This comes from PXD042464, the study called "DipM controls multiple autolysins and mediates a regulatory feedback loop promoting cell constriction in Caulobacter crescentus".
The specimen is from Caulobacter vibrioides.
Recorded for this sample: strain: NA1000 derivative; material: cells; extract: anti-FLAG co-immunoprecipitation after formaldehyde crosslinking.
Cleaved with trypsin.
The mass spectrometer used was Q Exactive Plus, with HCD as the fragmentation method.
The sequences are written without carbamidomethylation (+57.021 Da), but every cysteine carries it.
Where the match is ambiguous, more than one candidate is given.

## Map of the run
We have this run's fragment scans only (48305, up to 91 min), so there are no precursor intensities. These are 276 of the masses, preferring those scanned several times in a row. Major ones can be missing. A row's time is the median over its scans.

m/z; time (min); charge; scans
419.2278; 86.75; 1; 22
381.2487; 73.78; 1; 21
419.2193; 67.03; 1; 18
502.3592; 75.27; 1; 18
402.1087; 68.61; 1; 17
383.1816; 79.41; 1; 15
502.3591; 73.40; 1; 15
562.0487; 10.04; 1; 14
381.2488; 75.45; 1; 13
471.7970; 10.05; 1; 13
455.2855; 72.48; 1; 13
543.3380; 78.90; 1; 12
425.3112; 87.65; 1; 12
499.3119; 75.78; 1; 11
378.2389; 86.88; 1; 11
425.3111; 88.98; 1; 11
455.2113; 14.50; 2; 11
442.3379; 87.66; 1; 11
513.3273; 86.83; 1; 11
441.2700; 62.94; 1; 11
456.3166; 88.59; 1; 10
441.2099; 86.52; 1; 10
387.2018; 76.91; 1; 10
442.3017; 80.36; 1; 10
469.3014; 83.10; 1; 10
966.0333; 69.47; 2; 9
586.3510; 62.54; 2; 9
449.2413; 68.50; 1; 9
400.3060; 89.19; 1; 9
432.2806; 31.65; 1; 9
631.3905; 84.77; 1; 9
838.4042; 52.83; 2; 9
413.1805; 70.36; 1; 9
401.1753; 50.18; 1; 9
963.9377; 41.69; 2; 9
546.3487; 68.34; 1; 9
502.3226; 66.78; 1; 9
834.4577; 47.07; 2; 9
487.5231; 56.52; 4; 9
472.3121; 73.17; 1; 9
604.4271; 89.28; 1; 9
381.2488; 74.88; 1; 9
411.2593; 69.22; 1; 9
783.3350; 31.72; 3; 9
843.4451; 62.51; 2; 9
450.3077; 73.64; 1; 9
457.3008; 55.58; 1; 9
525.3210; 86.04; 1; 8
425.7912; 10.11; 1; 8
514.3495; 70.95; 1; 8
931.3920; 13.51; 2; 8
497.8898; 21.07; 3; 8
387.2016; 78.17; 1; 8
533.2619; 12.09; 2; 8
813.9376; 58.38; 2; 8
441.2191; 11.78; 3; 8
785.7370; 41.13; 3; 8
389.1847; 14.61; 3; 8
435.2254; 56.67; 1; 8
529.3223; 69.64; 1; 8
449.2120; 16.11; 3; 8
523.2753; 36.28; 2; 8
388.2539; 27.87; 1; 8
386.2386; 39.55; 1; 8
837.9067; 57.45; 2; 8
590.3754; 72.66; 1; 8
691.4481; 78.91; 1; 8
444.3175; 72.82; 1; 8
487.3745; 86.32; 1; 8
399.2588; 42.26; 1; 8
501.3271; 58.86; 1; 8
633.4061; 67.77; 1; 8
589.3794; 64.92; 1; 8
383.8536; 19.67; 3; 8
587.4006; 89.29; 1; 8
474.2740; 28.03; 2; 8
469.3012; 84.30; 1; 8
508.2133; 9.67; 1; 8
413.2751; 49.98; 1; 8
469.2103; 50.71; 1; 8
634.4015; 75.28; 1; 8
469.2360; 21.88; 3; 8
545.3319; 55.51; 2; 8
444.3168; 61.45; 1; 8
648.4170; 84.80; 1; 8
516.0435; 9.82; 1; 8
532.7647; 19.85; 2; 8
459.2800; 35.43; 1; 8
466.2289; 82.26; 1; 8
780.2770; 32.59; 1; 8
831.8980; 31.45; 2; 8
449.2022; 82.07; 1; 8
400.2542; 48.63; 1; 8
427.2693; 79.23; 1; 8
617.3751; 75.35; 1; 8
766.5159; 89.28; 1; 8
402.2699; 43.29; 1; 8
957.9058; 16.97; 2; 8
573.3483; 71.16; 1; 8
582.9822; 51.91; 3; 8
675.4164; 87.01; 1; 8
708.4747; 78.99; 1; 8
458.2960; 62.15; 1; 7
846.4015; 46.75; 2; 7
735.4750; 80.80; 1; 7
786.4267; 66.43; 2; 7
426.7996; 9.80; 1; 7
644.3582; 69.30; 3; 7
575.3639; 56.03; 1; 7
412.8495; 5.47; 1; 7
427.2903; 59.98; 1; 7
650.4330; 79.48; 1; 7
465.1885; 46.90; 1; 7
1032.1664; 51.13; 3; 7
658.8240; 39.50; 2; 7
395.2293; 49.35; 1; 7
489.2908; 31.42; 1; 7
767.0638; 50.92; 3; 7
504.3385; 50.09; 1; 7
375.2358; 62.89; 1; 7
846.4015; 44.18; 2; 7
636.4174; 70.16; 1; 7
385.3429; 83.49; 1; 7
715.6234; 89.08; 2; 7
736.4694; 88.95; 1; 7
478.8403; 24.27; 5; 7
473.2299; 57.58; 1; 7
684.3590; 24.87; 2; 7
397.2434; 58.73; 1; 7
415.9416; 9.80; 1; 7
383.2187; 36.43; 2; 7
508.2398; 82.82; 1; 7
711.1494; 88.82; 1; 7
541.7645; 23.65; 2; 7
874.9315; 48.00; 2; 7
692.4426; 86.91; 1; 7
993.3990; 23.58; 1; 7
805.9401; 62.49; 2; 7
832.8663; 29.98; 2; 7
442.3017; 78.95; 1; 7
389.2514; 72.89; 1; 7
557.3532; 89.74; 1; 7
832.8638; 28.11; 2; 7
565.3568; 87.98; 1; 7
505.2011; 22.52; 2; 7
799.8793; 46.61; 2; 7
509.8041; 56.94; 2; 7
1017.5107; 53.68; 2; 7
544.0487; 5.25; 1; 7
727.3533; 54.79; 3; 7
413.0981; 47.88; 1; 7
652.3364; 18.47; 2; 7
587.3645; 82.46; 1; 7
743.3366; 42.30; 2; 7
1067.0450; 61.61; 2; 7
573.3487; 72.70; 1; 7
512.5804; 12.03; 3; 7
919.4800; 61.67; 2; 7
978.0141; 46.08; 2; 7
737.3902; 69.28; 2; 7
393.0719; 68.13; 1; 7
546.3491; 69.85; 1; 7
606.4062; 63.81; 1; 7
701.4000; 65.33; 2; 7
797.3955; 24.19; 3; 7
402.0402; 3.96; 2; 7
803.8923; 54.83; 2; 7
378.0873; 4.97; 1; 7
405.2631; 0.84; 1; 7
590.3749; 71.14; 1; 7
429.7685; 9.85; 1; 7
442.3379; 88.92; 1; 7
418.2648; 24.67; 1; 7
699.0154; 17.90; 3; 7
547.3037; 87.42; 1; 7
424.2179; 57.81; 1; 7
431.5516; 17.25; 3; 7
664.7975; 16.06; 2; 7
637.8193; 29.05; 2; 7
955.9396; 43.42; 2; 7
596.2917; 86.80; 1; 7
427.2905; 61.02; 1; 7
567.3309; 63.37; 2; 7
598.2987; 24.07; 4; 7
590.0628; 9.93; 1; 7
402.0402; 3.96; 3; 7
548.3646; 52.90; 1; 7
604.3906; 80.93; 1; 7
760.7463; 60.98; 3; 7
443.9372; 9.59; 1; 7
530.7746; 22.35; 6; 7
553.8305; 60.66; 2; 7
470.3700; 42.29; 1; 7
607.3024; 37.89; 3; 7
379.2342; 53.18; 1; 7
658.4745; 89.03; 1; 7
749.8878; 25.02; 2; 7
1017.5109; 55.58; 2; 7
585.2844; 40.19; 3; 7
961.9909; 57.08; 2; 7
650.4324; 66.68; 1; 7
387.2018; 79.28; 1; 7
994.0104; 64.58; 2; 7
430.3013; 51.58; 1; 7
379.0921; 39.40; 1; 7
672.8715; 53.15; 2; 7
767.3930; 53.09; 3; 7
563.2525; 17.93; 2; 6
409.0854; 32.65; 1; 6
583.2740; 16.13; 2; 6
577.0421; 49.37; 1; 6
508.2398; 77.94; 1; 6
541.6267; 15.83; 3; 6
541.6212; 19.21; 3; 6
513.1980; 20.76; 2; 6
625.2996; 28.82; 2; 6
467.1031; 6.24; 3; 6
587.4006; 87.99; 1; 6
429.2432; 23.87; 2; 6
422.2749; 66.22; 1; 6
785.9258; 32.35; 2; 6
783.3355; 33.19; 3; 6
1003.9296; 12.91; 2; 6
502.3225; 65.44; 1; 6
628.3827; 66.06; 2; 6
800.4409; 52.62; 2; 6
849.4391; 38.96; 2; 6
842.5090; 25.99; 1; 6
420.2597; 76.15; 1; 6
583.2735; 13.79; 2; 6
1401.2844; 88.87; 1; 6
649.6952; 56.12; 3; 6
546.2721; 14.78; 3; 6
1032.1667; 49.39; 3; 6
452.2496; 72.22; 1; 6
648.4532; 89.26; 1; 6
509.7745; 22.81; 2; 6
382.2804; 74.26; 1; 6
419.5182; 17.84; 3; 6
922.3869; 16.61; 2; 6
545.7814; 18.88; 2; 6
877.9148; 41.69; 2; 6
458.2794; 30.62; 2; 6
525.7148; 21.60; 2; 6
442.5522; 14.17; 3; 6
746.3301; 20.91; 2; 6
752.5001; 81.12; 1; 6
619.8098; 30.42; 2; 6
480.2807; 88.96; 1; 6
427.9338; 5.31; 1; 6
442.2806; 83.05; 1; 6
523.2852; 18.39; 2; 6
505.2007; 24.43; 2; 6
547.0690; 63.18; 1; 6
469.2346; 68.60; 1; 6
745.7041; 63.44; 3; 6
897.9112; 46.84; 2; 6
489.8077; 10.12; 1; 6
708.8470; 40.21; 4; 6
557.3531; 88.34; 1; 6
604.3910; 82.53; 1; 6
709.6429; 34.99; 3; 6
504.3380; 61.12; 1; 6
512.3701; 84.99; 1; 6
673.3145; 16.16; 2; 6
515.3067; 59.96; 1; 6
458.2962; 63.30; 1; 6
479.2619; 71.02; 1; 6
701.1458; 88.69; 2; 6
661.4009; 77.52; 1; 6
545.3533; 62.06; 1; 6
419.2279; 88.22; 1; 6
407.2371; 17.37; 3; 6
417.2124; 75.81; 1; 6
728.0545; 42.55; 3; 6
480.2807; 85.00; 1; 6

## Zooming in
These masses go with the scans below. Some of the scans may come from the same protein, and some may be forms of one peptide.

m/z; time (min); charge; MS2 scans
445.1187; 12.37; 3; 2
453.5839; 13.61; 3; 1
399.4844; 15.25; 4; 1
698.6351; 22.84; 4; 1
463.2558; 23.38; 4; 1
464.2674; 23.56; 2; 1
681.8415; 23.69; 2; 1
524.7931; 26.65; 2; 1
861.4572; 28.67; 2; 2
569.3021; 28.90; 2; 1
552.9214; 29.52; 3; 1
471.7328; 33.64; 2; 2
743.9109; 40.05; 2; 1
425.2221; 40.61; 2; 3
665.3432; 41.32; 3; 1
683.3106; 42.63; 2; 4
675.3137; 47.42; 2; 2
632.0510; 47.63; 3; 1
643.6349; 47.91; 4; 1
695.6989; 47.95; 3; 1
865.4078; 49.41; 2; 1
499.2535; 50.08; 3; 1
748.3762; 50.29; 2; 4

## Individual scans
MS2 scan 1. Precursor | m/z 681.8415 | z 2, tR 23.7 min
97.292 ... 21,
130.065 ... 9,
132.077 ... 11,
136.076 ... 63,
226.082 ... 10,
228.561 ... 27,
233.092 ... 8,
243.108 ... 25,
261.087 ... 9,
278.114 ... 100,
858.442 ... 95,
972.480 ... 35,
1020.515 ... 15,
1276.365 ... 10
Call: YNINPSNTGNLR
Confidence in the match: strong
Labelled peaks: imm. Y at 136.076 | b2-NH3 at 261.087 | b2 at 278.114 | y8 at 858.442 | y9 at 972.480

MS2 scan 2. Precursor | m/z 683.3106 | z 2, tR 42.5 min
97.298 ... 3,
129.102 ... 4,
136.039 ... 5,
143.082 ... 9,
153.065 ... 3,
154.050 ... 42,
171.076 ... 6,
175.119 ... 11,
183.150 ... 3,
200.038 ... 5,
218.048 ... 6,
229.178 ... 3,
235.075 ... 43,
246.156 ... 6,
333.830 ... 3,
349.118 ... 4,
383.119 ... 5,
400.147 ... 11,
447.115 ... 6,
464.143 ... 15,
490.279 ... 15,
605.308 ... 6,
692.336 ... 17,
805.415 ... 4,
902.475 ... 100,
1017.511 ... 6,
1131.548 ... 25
Call: SM[Oxidation]NDPLSDMIAR
Confidence in the match: very strong
Labelled peaks: b2-CH4SO at 171.076 | y1 at 175.119 | b2 at 235.075 | y2 at 246.156 | b3 at 349.118 | b4-CH4SO at 400.147 | b4-NH3 at 447.115 | b4 at 464.143 | y4 at 490.279 | y5 at 605.308 | y6 at 692.336 | y7 at 805.415 | y8 at 902.475 | y9 at 1017.511 | y10 at 1131.548

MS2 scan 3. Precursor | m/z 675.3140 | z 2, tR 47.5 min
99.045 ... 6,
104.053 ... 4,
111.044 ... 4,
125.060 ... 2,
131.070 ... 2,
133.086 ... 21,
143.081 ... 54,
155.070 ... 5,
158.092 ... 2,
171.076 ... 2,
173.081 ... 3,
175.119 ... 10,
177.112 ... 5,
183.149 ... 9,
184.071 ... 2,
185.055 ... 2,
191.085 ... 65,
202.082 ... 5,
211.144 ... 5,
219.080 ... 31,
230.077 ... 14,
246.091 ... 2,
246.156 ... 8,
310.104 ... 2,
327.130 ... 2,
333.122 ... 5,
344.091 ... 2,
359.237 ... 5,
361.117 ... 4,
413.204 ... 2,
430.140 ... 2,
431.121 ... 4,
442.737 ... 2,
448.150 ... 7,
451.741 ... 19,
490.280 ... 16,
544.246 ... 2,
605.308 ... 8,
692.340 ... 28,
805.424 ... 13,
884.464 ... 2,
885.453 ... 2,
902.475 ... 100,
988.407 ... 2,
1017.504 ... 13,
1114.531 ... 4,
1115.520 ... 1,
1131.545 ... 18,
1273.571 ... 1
Against scan 2, this peptide measures about 15.99 Da lighter. Recurring here: scan 2's y2, y4, y5, y6, y7, y8, y9 and y10. Moved by the same mass: that scan's b2 to 219.080, b3 to 333.122, b4 to 448.150.
Call: SMNDPLSDMIAR
Confidence in the match: very strong
Labelled peaks: imm. M at 104.053 | y1-NH3 at 158.092 | y1 at 175.119 | internal-PL-CO at 183.149 | a2 at 191.085 | internal-ND-CO at 202.082 | internal-PL at 211.144 | b2 at 219.080 | internal-ND at 230.077 | internal-MN at 246.091 | y2 at 246.156 | internal-NDP at 327.130 | b3 at 333.122 | y3 at 359.237 | internal-MND at 361.117 | internal-DPLS at 413.204 | b4-H2O at 430.140 | b4-NH3 at 431.121 | y8-H2O++ at 442.737 | b4 at 448.150 | y8++ at 451.741 | y4 at 490.280 | internal-PLSDM at 544.246 | y5 at 605.308 | y6 at 692.340 | y7 at 805.424 | y8-H2O at 884.464 | y8-NH3 at 885.453 | y8 at 902.475 | y9 at 1017.504 | y10 at 1131.545

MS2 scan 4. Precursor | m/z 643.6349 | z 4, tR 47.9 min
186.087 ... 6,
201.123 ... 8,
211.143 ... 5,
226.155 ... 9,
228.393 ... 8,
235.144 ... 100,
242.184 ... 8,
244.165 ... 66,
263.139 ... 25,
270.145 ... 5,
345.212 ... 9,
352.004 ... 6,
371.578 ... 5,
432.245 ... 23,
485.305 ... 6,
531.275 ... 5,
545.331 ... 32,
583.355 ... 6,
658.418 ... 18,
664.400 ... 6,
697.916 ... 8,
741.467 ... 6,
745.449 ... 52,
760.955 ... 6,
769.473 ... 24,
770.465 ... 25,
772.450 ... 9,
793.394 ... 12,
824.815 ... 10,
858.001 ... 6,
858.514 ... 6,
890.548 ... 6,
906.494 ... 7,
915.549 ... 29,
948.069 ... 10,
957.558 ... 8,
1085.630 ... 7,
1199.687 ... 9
Call: VYSSIKDLKPIKNGLGISILSTPK
Confidence in the match: very strong
Labelled peaks: internal-SI at 201.123 | internal-PI at 211.143 | y2-H2O at 226.155 | a2 at 235.144 | internal-IK at 242.184 | y2 at 244.165 | b2 at 263.139 | y3 at 345.212 | y4 at 432.245 | internal-KDLK at 485.305 | y5 at 545.331 | y6 at 658.418 | y13++ at 664.400 | y21+++ at 741.467 | y7 at 745.449 | y15-NH3++ at 760.955 | y15++ at 769.473 | y22+++ at 770.465 | b14++ at 772.450 | b7 at 793.394 | y23+++ at 824.815 | y8 at 858.514 | b8 at 906.494 | y9 at 915.549 | b18++ at 957.558 | y12 at 1199.687

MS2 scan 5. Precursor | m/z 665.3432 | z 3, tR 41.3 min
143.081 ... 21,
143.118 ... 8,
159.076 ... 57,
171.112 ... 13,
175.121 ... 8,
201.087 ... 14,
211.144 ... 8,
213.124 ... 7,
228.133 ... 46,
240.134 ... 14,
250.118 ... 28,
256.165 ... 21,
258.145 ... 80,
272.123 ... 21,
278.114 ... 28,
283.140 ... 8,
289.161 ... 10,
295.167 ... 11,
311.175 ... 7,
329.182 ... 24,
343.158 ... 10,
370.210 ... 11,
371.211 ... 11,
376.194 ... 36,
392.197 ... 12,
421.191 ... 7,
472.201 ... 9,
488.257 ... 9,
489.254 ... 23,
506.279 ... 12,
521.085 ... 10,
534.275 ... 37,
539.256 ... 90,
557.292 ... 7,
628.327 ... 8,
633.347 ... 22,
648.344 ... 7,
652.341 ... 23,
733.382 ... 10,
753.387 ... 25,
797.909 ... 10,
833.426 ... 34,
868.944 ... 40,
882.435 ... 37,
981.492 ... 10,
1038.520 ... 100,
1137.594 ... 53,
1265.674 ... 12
Call: SAVAAEAEKVGVETLYSGGR
Confidence in the match: very strong
Labelled peaks: internal-AA at 143.081 | internal-AV-CO at 143.118 | b2 at 159.076 | internal-AV at 171.112 | y1 at 175.121 | internal-AE at 201.087 | b3-H2O at 240.134 | internal-VGV at 256.165 | b3 at 258.145 | internal-AAE at 272.123 | y3 at 289.161 | b4-H2O at 311.175 | b4 at 329.182 | y4 at 376.194 | y5 at 539.256 | y12++ at 633.347 | y6 at 652.341 | y14++ at 733.382 | y7 at 753.387 | y15++ at 797.909 | y16++ at 833.426 | y17++ at 868.944 | y8 at 882.435 | y9 at 981.492 | y10 at 1038.520 | y11 at 1137.594 | y12 at 1265.674

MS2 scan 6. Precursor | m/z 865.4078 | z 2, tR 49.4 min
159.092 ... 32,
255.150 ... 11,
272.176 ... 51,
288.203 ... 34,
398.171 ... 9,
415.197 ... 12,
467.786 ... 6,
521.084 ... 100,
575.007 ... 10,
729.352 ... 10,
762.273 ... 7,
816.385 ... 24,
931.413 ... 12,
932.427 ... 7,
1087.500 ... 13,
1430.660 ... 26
Call: WIDLDGVDSPNDDLR
Confidence in the match: very strong
Labelled peaks: imm. W at 159.092 | a2 at 272.176 | y2 at 288.203 | b3 at 415.197 | y6 at 729.352 | y7 at 816.385 | y8 at 931.413 | y10 at 1087.500

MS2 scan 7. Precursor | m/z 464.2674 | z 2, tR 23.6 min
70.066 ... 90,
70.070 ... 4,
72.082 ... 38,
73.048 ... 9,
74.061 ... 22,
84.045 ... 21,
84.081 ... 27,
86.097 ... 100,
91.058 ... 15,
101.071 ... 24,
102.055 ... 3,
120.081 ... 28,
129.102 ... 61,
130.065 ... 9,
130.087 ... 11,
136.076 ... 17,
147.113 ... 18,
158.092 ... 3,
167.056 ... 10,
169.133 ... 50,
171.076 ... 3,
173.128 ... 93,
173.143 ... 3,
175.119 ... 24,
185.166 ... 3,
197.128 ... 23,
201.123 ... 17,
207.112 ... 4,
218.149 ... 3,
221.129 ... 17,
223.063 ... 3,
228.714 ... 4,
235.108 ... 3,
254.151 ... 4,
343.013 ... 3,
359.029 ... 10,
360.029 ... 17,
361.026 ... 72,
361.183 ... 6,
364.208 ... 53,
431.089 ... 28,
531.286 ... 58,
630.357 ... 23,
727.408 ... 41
Call: TVPVGLGER
Confidence in the match: very strong
Labelled peaks: imm. P at 70.066 | imm. V at 72.082 | a1 at 74.061 | imm. E-H2O at 84.045 | imm. L/I at 86.097 | imm. E at 102.055 | y1-NH3 at 158.092 | internal-VP-CO at 169.133 | a2 at 173.128 | y1 at 175.119 | internal-VP at 197.128 | b2 at 201.123 | internal-PVG at 254.151 | y3 at 361.183 | y7++ at 364.208 | y5 at 531.286 | y6 at 630.357 | y7 at 727.408

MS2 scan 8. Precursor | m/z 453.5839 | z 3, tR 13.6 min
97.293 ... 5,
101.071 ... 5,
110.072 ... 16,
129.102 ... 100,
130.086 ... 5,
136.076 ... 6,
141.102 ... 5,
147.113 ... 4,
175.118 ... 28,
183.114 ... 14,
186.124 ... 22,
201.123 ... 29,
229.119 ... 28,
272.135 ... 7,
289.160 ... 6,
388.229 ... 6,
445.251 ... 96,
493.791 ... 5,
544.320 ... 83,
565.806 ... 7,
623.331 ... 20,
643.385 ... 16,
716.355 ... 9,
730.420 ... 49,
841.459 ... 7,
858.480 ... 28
Call: IDSGKQSVVGVNR
Confidence in the match: very strong
Labelled peaks: imm. Q at 101.071 | y1 at 175.118 | internal-GK at 186.124 | a2 at 201.123 | b2 at 229.119 | y2-NH3 at 272.135 | y2 at 289.160 | y3 at 388.229 | y4 at 445.251 | y9++ at 493.791 | y5 at 544.320 | y12++ at 623.331 | y6 at 643.385 | b7 at 716.355 | y7 at 730.420 | y8-NH3 at 841.459 | y8 at 858.480

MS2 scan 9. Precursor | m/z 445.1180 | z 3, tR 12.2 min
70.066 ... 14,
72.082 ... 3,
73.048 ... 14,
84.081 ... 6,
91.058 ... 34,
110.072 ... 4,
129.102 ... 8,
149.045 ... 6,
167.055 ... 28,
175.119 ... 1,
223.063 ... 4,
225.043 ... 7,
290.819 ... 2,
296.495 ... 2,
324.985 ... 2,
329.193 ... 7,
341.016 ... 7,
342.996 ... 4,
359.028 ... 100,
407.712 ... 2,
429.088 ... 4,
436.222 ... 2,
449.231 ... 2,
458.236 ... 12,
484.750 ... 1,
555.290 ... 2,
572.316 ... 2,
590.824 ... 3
Call: no reliable match

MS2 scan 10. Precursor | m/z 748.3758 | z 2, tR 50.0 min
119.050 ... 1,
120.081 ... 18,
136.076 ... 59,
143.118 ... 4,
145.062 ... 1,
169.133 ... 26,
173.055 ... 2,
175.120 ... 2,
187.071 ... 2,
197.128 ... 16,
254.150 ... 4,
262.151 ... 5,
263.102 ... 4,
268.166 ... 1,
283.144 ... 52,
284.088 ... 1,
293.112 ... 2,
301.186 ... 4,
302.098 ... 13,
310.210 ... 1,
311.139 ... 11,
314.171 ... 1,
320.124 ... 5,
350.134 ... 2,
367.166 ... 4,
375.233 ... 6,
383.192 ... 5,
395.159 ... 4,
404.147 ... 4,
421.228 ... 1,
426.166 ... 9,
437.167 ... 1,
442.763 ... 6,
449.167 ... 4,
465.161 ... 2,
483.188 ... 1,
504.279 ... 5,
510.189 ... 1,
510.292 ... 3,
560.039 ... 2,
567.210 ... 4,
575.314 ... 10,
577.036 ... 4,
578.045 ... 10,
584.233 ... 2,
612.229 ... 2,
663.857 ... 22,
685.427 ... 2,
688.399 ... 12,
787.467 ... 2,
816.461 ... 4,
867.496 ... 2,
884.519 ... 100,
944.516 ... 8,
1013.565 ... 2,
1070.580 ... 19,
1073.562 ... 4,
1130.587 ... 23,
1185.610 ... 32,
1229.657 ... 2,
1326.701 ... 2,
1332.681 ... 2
Call: YFDGEPVIAEISR
Confidence in the match: very strong
Labelled peaks: imm. F at 120.081 | imm. Y at 136.076 | internal-DG-CO at 145.062 | internal-PV-CO at 169.133 | internal-DG at 173.055 | y1 at 175.120 | internal-GE at 187.071 | internal-PV at 197.128 | y2 at 262.151 | internal-FD at 263.102 | a2 at 283.144 | internal-DGE-H2O at 284.088 | internal-DGE at 302.098 | internal-PVI at 310.210 | b2 at 311.139 | internal-IAE at 314.171 | internal-FDG at 320.124 | y3 at 375.233 | internal-GEPV at 383.192 | b3 at 426.166 | y8++ at 442.763 | internal-FDGE at 449.167 | b4 at 483.188 | y4 at 504.279 | internal-PVIAE at 510.292 | y5 at 575.314 | a5 at 584.233 | b5 at 612.229 | y6 at 688.399 | y7 at 787.467 | y8-NH3 at 867.496 | y8 at 884.519 | y9 at 1013.565 | y10 at 1070.580 | y11 at 1185.610 | y12 at 1332.681
Another precursor seems to contribute: AVPVGEGAMASLIGPK, charge 2, m/z 748.91; its peaks: b3 at 268.166 | y3 at 301.186 | y7 at 685.427 | y8 at 816.461 | y10 at 944.516 | y11 at 1073.562 | y12 at 1130.587 | y13 at 1229.657 | y14 at 1326.701

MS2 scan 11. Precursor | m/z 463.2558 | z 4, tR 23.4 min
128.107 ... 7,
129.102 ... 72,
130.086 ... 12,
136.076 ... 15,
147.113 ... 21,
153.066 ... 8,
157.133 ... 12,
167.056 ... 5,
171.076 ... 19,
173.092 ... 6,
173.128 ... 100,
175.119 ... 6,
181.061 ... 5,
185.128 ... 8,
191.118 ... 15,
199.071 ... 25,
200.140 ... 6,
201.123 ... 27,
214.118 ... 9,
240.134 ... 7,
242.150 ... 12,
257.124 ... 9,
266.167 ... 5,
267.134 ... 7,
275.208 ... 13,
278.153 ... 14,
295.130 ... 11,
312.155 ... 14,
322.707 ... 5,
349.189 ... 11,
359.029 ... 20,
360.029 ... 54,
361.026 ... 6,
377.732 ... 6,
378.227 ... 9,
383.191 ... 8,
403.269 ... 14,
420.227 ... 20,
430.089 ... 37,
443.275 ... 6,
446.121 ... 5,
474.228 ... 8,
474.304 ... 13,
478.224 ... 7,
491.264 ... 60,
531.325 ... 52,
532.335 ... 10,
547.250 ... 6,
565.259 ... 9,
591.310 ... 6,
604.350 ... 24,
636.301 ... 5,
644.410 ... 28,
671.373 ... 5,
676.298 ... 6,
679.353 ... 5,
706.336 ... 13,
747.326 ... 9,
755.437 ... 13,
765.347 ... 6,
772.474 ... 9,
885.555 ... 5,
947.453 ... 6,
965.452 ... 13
Call: TVEKDGYTALQLGAGAKK
Confidence in the match: very strong
Labelled peaks: y1-H2O at 129.102 | y1-NH3 at 130.086 | imm. Y at 136.076 | y1 at 147.113 | a2 at 173.128 | b2 at 201.123 | internal-LGA at 242.150 | internal-GAGA at 257.124 | y6++ at 266.167 | y2 at 275.208 | b3-H2O at 312.155 | y7++ at 322.707 | y8-NH3++ at 378.227 | y4 at 403.269 | y9++ at 443.275 | b9-H2O++ at 474.228 | y5 at 474.304 | y6 at 531.325 | y7 at 644.410 | y8-NH3 at 755.437 | y8 at 772.474 | y9 at 885.555 | b9-H2O at 947.453 | b9 at 965.452

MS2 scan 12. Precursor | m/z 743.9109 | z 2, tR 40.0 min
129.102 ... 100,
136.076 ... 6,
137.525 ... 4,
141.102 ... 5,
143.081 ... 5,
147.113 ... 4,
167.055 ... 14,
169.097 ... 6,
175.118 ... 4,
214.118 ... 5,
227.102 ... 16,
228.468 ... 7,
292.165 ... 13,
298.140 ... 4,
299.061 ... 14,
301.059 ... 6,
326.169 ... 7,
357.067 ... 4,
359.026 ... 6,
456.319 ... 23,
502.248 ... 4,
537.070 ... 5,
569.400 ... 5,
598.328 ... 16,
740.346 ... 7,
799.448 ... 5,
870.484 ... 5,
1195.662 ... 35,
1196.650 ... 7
Call: YKPEVADDIPVLK
Confidence in the match: very strong
Labelled peaks: y1-H2O at 129.102 | imm. Y at 136.076 | y1 at 147.113 | b2 at 292.165 | internal-PEV at 326.169 | y4 at 456.319 | y5 at 569.400 | y11++ at 598.328 | y7 at 799.448 | y8 at 870.484 | y11 at 1195.662

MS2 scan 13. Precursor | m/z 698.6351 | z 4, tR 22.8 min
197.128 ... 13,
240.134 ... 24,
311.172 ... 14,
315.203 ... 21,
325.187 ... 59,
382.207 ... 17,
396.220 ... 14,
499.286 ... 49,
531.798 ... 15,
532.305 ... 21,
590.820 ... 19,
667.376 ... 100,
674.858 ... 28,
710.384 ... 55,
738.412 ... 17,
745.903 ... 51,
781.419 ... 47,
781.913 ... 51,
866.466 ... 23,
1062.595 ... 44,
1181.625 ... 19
Call: AKAAEAEKPAAAAPAAAAPAPVQAPAPSPAK
Confidence in the match: strong
Labelled peaks: internal-PV at 197.128 | internal-PAA at 240.134 | internal-PAAA at 311.172 | y3 at 315.203 | b4-NH3 at 325.187 | internal-PAAAA at 382.207 | internal-APVQ at 396.220 | y5 at 499.286 | y11++ at 531.798 | b13++ at 590.820 | y7 at 667.376 | b15++ at 674.858 | b16++ at 710.384 | y8 at 738.412 | b17++ at 745.903 | b18++ at 781.419 | y9 at 866.466 | y11 at 1062.595

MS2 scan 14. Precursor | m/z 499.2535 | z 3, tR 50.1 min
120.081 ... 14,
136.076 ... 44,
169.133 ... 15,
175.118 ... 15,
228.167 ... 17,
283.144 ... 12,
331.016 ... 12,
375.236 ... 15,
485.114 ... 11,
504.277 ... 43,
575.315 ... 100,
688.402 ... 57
Same neutral mass as scan 10, at another charge and at about the same time. The peaks in common include scan 10's y1, y3, y4, y5 and y6.
Call: YFDGEPVIAEISR
Confidence in the match: strong
Labelled peaks: imm. F at 120.081 | imm. Y at 136.076 | y1 at 175.118 | a2 at 283.144 | y3 at 375.236 | y4 at 504.277 | y5 at 575.315 | y6 at 688.402

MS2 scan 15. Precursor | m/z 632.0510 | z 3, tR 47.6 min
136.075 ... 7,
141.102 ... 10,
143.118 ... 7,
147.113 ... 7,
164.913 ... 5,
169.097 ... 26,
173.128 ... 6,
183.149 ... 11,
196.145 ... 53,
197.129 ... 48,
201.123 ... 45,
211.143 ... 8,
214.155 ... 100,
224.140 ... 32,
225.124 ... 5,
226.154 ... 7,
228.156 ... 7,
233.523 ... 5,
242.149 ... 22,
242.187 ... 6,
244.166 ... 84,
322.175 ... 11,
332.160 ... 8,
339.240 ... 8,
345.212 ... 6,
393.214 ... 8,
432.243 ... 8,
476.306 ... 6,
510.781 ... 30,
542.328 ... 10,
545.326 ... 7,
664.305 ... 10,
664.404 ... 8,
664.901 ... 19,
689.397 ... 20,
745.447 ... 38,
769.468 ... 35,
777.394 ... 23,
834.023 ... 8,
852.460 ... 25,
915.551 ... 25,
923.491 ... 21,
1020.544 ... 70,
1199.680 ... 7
Compared with scan 4, this peptide measures about 677.38 Da lighter. Shared peaks include that scan's y3, y4, y5, y7, y9, y12, y13++ and y15++.
Call: DLKPIKNGLGISILSTPK
Confidence in the match: very strong
Labelled peaks: y1 at 147.113 | a2 at 201.123 | y2-H2O at 226.154 | y2 at 244.166 | internal-LKP at 339.240 | y3 at 345.212 | y4 at 432.243 | y5 at 545.326 | y13++ at 664.404 | y7 at 745.447 | y15++ at 769.468 | y9 at 915.551 | y12 at 1199.680

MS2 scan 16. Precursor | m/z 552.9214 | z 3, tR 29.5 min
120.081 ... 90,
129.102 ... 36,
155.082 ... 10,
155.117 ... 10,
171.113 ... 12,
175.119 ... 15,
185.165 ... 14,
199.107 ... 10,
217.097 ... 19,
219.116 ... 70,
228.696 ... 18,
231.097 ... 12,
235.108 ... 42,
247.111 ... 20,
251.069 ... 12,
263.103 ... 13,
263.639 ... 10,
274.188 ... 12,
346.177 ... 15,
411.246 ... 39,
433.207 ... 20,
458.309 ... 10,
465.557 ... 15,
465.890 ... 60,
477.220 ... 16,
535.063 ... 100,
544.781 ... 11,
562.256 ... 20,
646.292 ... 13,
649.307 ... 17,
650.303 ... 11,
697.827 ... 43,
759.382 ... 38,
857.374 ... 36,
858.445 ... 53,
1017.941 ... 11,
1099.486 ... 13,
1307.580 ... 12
Call: FDPPTELSDEDHVR
Confidence in the match: very strong
Labelled peaks: imm. F at 120.081 | y1 at 175.119 | a2 at 235.108 | b2 at 263.103 | y4++ at 263.639 | y2 at 274.188 | y3 at 411.246 | y11+++ at 433.207 | y12+++ at 465.557 | y8-NH3++ at 477.220 | y11++ at 649.307 | y12++ at 697.827 | y7 at 857.374

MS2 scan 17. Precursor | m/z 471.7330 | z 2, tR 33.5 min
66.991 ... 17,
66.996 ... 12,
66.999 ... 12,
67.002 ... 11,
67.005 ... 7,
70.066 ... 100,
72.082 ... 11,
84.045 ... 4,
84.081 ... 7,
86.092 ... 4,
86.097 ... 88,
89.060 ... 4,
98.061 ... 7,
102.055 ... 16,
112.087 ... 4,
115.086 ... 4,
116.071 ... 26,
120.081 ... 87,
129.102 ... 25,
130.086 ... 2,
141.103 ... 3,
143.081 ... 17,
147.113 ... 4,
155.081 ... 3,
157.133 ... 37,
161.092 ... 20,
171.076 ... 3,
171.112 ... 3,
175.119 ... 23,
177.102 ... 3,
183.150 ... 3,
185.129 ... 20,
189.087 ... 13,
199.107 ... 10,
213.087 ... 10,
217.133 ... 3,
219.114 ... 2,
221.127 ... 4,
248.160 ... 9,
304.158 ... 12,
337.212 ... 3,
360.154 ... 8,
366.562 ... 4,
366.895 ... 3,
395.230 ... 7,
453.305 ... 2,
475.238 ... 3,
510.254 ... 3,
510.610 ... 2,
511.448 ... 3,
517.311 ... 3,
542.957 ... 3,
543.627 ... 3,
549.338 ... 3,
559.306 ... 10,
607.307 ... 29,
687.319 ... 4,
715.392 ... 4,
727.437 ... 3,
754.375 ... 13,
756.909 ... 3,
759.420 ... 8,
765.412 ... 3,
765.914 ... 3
Call: STFPDFTK
Confidence in the match: very strong
Labelled peaks: imm. P at 70.066 | imm. K-NH3 at 84.081 | imm. F at 120.081 | y1-H2O at 129.102 | y1-NH3 at 130.086 | y1 at 147.113 | a2 at 161.092 | b2-H2O at 171.076 | b2 at 189.087 | y2 at 248.160 | y5++ at 304.158 | internal-FPD at 360.154 | y3 at 395.230 | y4 at 510.254 | y5 at 607.307 | y6 at 754.375

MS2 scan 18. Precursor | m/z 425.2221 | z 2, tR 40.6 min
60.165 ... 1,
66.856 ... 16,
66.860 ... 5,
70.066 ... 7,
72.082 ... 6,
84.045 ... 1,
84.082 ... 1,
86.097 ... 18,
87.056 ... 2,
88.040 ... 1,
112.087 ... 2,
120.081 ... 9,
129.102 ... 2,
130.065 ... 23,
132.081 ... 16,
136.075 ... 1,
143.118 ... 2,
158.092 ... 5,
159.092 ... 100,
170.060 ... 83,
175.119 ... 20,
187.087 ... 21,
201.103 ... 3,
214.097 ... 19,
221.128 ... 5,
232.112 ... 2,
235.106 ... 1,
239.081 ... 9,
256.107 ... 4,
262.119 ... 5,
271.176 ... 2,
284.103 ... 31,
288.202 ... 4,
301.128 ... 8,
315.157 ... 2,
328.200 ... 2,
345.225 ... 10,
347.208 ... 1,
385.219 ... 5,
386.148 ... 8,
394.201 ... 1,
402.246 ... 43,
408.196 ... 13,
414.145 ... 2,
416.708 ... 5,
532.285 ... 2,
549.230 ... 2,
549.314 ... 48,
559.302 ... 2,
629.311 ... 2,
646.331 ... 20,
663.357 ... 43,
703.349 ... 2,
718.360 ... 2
Call: WNFGGLR
Confidence in the match: very strong
Labelled peaks: imm. L/I at 86.097 | imm. N at 87.056 | imm. R-NH3 at 112.087 | imm. F at 120.081 | y1-NH3 at 158.092 | imm. W at 159.092 | y1 at 175.119 | internal-NF at 262.119 | y2-NH3 at 271.176 | b2-NH3 at 284.103 | y2 at 288.202 | b2 at 301.128 | y3-NH3 at 328.200 | y3 at 345.225 | y4-NH3 at 385.219 | y4 at 402.246 | precursor-NH3++ at 416.708 | y5-NH3 at 532.285 | y5 at 549.314 | y6-NH3 at 646.331 | y6 at 663.357

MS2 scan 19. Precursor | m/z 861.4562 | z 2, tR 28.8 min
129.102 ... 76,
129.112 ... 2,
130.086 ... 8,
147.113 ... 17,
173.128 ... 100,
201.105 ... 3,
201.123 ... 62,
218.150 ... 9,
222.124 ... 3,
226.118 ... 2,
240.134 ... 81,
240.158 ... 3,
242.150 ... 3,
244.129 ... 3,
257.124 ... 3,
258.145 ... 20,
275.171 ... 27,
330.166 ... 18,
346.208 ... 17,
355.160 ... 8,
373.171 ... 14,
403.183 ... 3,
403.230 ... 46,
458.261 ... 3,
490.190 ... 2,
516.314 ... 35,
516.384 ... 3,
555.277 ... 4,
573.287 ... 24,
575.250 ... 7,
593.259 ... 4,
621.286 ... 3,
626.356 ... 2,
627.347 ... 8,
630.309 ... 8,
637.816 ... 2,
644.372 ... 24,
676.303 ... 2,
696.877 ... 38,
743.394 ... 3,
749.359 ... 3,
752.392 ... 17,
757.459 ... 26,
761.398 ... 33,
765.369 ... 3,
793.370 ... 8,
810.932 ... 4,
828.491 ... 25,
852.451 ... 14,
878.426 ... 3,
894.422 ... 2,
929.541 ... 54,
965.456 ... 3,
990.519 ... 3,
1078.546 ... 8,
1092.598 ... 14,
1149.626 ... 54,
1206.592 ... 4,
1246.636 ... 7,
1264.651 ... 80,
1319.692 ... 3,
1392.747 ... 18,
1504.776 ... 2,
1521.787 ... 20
Compared with scan 11, the neutral mass is about 128.10 Da lighter. Recurring here: that scan's b2, b9 and y1. Shifted by that mass: scan 11's y4 to 275.171 (y3 here), y5 to 346.208 (y4 here), y6 to 403.230 (y5 here), y7 to 516.314 (y6 here), y8 to 644.372 (y7 here).
Call: TVEKDGYTALQLGAGAK
Confidence in the match: very strong
Labelled peaks: y1-H2O at 129.102 | y1-NH3 at 130.086 | y1 at 147.113 | a2 at 173.128 | b2 at 201.123 | y2 at 218.150 | internal-LQ at 242.150 | internal-KD at 244.129 | internal-GAGA at 257.124 | y3-NH3 at 258.145 | y3 at 275.171 | b3 at 330.166 | y4 at 346.208 | internal-EKD-H2O at 355.160 | internal-EKD at 373.171 | y5 at 403.230 | b4 at 458.261 | y6 at 516.314 | b5-H2O at 555.277 | b5 at 573.287 | y7-NH3 at 627.347 | b6 at 630.309 | y7 at 644.372 | y14++ at 696.877 | y15-H2O++ at 752.392 | y8 at 757.459 | y15++ at 761.398 | b7 at 793.370 | y16++ at 810.932 | y9 at 828.491 | precursor-H2O++ at 852.451 | b8 at 894.422 | y10 at 929.541 | b9 at 965.456 | b10 at 1078.546 | y11 at 1092.598 | y12 at 1149.626 | b11 at 1206.592 | y13-H2O at 1246.636 | y13 at 1264.651 | b12 at 1319.692 | y14 at 1392.747 | b15 at 1504.776 | y15 at 1521.787

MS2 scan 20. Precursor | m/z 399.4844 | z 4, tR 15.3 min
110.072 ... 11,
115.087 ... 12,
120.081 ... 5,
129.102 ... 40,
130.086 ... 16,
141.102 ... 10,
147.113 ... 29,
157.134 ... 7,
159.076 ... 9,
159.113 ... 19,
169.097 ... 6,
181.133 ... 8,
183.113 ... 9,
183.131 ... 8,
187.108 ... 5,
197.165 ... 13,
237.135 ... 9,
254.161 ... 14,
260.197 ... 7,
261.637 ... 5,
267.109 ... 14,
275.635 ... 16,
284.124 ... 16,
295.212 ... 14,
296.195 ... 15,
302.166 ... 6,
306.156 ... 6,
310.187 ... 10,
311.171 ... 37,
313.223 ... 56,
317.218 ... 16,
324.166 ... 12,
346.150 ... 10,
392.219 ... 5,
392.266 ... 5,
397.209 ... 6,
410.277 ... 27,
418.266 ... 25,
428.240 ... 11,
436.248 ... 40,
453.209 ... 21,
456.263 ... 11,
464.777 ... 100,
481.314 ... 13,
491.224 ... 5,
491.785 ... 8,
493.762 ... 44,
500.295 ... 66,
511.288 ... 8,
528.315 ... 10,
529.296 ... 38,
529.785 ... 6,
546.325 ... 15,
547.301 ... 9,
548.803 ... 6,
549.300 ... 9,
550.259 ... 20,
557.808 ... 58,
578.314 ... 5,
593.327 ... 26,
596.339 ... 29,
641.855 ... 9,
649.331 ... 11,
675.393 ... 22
Call: KALPADAPRPGAFRK
Confidence in the match: very strong
Labelled peaks: imm. F at 120.081 | y1-H2O at 129.102 | y1-NH3 at 130.086 | internal-PA-CO at 141.102 | y1 at 147.113 | internal-PA at 169.097 | b2-NH3 at 183.113 | internal-PR at 254.161 | internal-PAD at 284.124 | b3-H2O at 295.212 | b3-NH3 at 296.195 | y8+++ at 310.187 | b3 at 313.223 | b4-H2O at 392.266 | internal-LPAD at 397.209 | b4 at 410.277 | y12+++ at 428.240 | y8-NH3++ at 456.263 | y8++ at 464.777 | b5 at 481.314 | y9-NH3++ at 491.785 | y9++ at 500.295 | b11-NH3++ at 529.296 | y10-H2O++ at 548.803 | y10-NH3++ at 549.300 | y10++ at 557.808 | y11++ at 593.327 | b6 at 596.339 | y12++ at 641.855 | y6 at 675.393

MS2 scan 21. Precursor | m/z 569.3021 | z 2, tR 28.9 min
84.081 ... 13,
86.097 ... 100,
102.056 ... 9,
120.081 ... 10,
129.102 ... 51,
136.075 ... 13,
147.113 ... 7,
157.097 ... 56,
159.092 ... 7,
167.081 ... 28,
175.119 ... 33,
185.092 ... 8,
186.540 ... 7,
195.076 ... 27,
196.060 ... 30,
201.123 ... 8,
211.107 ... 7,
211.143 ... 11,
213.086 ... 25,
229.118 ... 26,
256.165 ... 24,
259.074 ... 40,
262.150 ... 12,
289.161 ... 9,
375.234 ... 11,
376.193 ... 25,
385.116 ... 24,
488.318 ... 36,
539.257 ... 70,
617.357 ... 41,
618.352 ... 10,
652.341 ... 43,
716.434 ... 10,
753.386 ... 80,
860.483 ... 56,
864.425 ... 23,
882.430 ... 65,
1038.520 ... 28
Relative to scan 5, this peptide measures about 856.42 Da lighter. Shared peaks include that scan's y1, y3, y4, y5, y6, y7, y8 and y10.
Call: VGVETLYSGGR
Confidence in the match: strong
Labelled peaks: imm. L/I at 86.097 | imm. E at 102.056 | a2 at 129.102 | imm. Y at 136.075 | b2 at 157.097 | y1 at 175.119 | internal-VE-CO at 201.123 | internal-VE-H2O at 211.107 | internal-VE at 229.118 | b3 at 256.165 | y3 at 289.161 | y4 at 376.193 | y5 at 539.257 | y6 at 652.341 | y7 at 753.386 | y8-H2O at 864.425 | y8 at 882.430 | y10 at 1038.520
Another precursor seems to contribute: EM[Oxidation]GSVELLSR, charge 2, m/z 568.78; its peaks: y2 at 262.150 | y3 at 375.234 | y4 at 488.318 | y5 at 617.357 | y6 at 716.434 | y8 at 860.483

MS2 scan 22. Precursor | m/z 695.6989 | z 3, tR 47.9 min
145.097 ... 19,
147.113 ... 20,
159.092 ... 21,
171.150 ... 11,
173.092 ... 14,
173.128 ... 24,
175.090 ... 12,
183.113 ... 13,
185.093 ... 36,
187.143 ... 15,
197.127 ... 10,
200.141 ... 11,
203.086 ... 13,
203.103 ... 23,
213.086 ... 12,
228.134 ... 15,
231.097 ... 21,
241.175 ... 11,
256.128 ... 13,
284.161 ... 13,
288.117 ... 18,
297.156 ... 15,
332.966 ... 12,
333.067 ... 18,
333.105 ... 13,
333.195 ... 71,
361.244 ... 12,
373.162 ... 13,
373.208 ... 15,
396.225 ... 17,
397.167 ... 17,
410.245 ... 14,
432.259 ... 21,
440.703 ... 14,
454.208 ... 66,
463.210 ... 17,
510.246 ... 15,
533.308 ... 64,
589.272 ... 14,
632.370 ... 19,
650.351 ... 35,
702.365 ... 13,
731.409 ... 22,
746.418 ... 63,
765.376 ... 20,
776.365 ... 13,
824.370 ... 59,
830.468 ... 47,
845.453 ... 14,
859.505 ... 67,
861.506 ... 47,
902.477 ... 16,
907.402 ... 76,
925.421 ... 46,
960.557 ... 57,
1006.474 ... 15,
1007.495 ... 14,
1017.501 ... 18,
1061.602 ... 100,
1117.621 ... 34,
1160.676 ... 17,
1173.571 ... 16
Call: MAGHLGQETVTTLNVTVWK
Confidence in the match: very strong
Labelled peaks: y1 at 147.113 | imm. W at 159.092 | a2 at 175.090 | internal-TT-H2O at 185.093 | internal-LN-CO at 200.141 | b2 at 203.086 | internal-TT at 203.103 | internal-ET-H2O at 213.086 | internal-LN at 228.134 | internal-ET at 231.097 | y2 at 333.195 | b4 at 397.167 | y3 at 432.259 | b9-H2O++ at 454.208 | b9++ at 463.210 | b5 at 510.246 | y4 at 533.308 | y5 at 632.370 | y6 at 746.418 | b8 at 824.370 | y7 at 859.505 | b9-H2O at 907.402 | b9 at 925.421 | y8 at 960.557 | b10-H2O at 1006.474 | y9 at 1061.602 | y10 at 1160.676

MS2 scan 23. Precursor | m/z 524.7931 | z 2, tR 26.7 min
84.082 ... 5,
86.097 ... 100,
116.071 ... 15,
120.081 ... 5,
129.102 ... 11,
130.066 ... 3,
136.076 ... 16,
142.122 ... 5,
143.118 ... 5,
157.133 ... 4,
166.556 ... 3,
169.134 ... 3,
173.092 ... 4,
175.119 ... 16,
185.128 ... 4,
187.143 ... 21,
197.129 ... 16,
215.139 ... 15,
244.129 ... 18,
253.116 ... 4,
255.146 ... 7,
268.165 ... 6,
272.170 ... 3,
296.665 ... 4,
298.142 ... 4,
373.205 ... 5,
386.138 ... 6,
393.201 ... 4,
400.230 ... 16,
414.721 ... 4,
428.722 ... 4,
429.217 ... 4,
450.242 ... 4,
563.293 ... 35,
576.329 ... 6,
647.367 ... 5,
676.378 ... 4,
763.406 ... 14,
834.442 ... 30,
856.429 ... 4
Call: LTASIYGAPR
Confidence in the match: very strong
Labelled peaks: imm. L/I at 86.097 | imm. Y at 136.076 | internal-TA at 173.092 | y1 at 175.119 | a2 at 187.143 | b2-H2O at 197.129 | b2 at 215.139 | y2-NH3 at 255.146 | b3-H2O at 268.165 | y2 at 272.170 | b4 at 373.205 | y4 at 400.230 | y5 at 563.293 | y6 at 676.378 | y7 at 763.406 | y8 at 834.442

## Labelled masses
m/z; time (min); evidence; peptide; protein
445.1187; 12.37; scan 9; unlabelled; -
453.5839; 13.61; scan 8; IDSGKQSVVGVNR; Methylmalonyl-CoA mutase (A0A0H3C9U4)
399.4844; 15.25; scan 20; KALPADAPRPGAFRK; rplC
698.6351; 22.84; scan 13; AKAAEAEKPAAAAPAAAAPAPVQAPAPSPAK; Uncharacterized protein (A0A0H3C7N4)
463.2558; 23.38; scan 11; TVEKDGYTALQLGAGAKK; rplC
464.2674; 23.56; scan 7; TVPVGLGER; aroB
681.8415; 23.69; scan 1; YNINPSNTGNLR; TonB-dependent receptor (A0A0H3C4Q2)
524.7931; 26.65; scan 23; LTASIYGAPR; Uncharacterized protein (A0A0H3C7N4)
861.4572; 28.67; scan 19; TVEKDGYTALQLGAGAK; rplC
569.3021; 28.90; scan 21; VGVETLYSGGR; Stomatin/prohibitin-related protein (A0A0H3CA87)
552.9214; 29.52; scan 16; FDPPTELSDEDHVR; Uncharacterized protein (A0A0H3CDT3)
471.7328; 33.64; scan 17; STFPDFTK; Methylmalonyl-CoA mutase (A0A0H3C9U4)
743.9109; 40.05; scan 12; YKPEVADDIPVLK; Methylmalonyl-CoA mutase (A0A0H3C9U4)
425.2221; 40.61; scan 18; WNFGGLR; rplC
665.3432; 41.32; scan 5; SAVAAEAEKVGVETLYSGGR; Stomatin/prohibitin-related protein (A0A0H3CA87)
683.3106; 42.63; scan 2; SM[Oxidation]NDPLSDMIAR; rpsH
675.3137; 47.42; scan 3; SMNDPLSDMIAR; rpsH
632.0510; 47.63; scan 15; DLKPIKNGLGISILSTPK; rpsH
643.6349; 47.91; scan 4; VYSSIKDLKPIKNGLGISILSTPK; rpsH
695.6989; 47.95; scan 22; MAGHLGQETVTTLNVTVWK; rplC
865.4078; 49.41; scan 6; WIDLDGVDSPNDDLR; dTDP-glucose 4,6-dehydratase (A0A0H3C7C2)
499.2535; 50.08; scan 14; YFDGEPVIAEISR; rpsH
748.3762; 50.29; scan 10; YFDGEPVIAEISR; rpsH

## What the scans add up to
- Scans 2, 3, 4, 10, 14 and 15: 4 peptides of Small ribosomal subunit protein uS8 (rpsH, B8H4E8). These scans cover residues 2-13, 67-79 and 87-110 of its 132 residues.
- Scans 5 and 21: 2 peptides of Stomatin/prohibitin-related protein (CCNA_02619, A0A0H3CA87). These scans cover residues 163-182 of its 301 residues.
- Scans 8, 12 and 17: 3 peptides of Methylmalonyl-CoA mutase (CCNA_02459, A0A0H3C9U4). These scans cover residues 2-9 and 446-471 of its 714 residues.
- Scans 11, 18, 19, 20 and 22: 5 peptides of Large ribosomal subunit protein uL3 (rplC, Q9A8V3). These scans cover residues 45-62, 131-137, 167-185 and 215-229 of its 255 residues.
- Scans 13 and 23: 2 peptides of Uncharacterized protein (CCNA_00729, A0A0H3C7N4). These scans cover residues 153-183 and 299-308 of its 434 residues.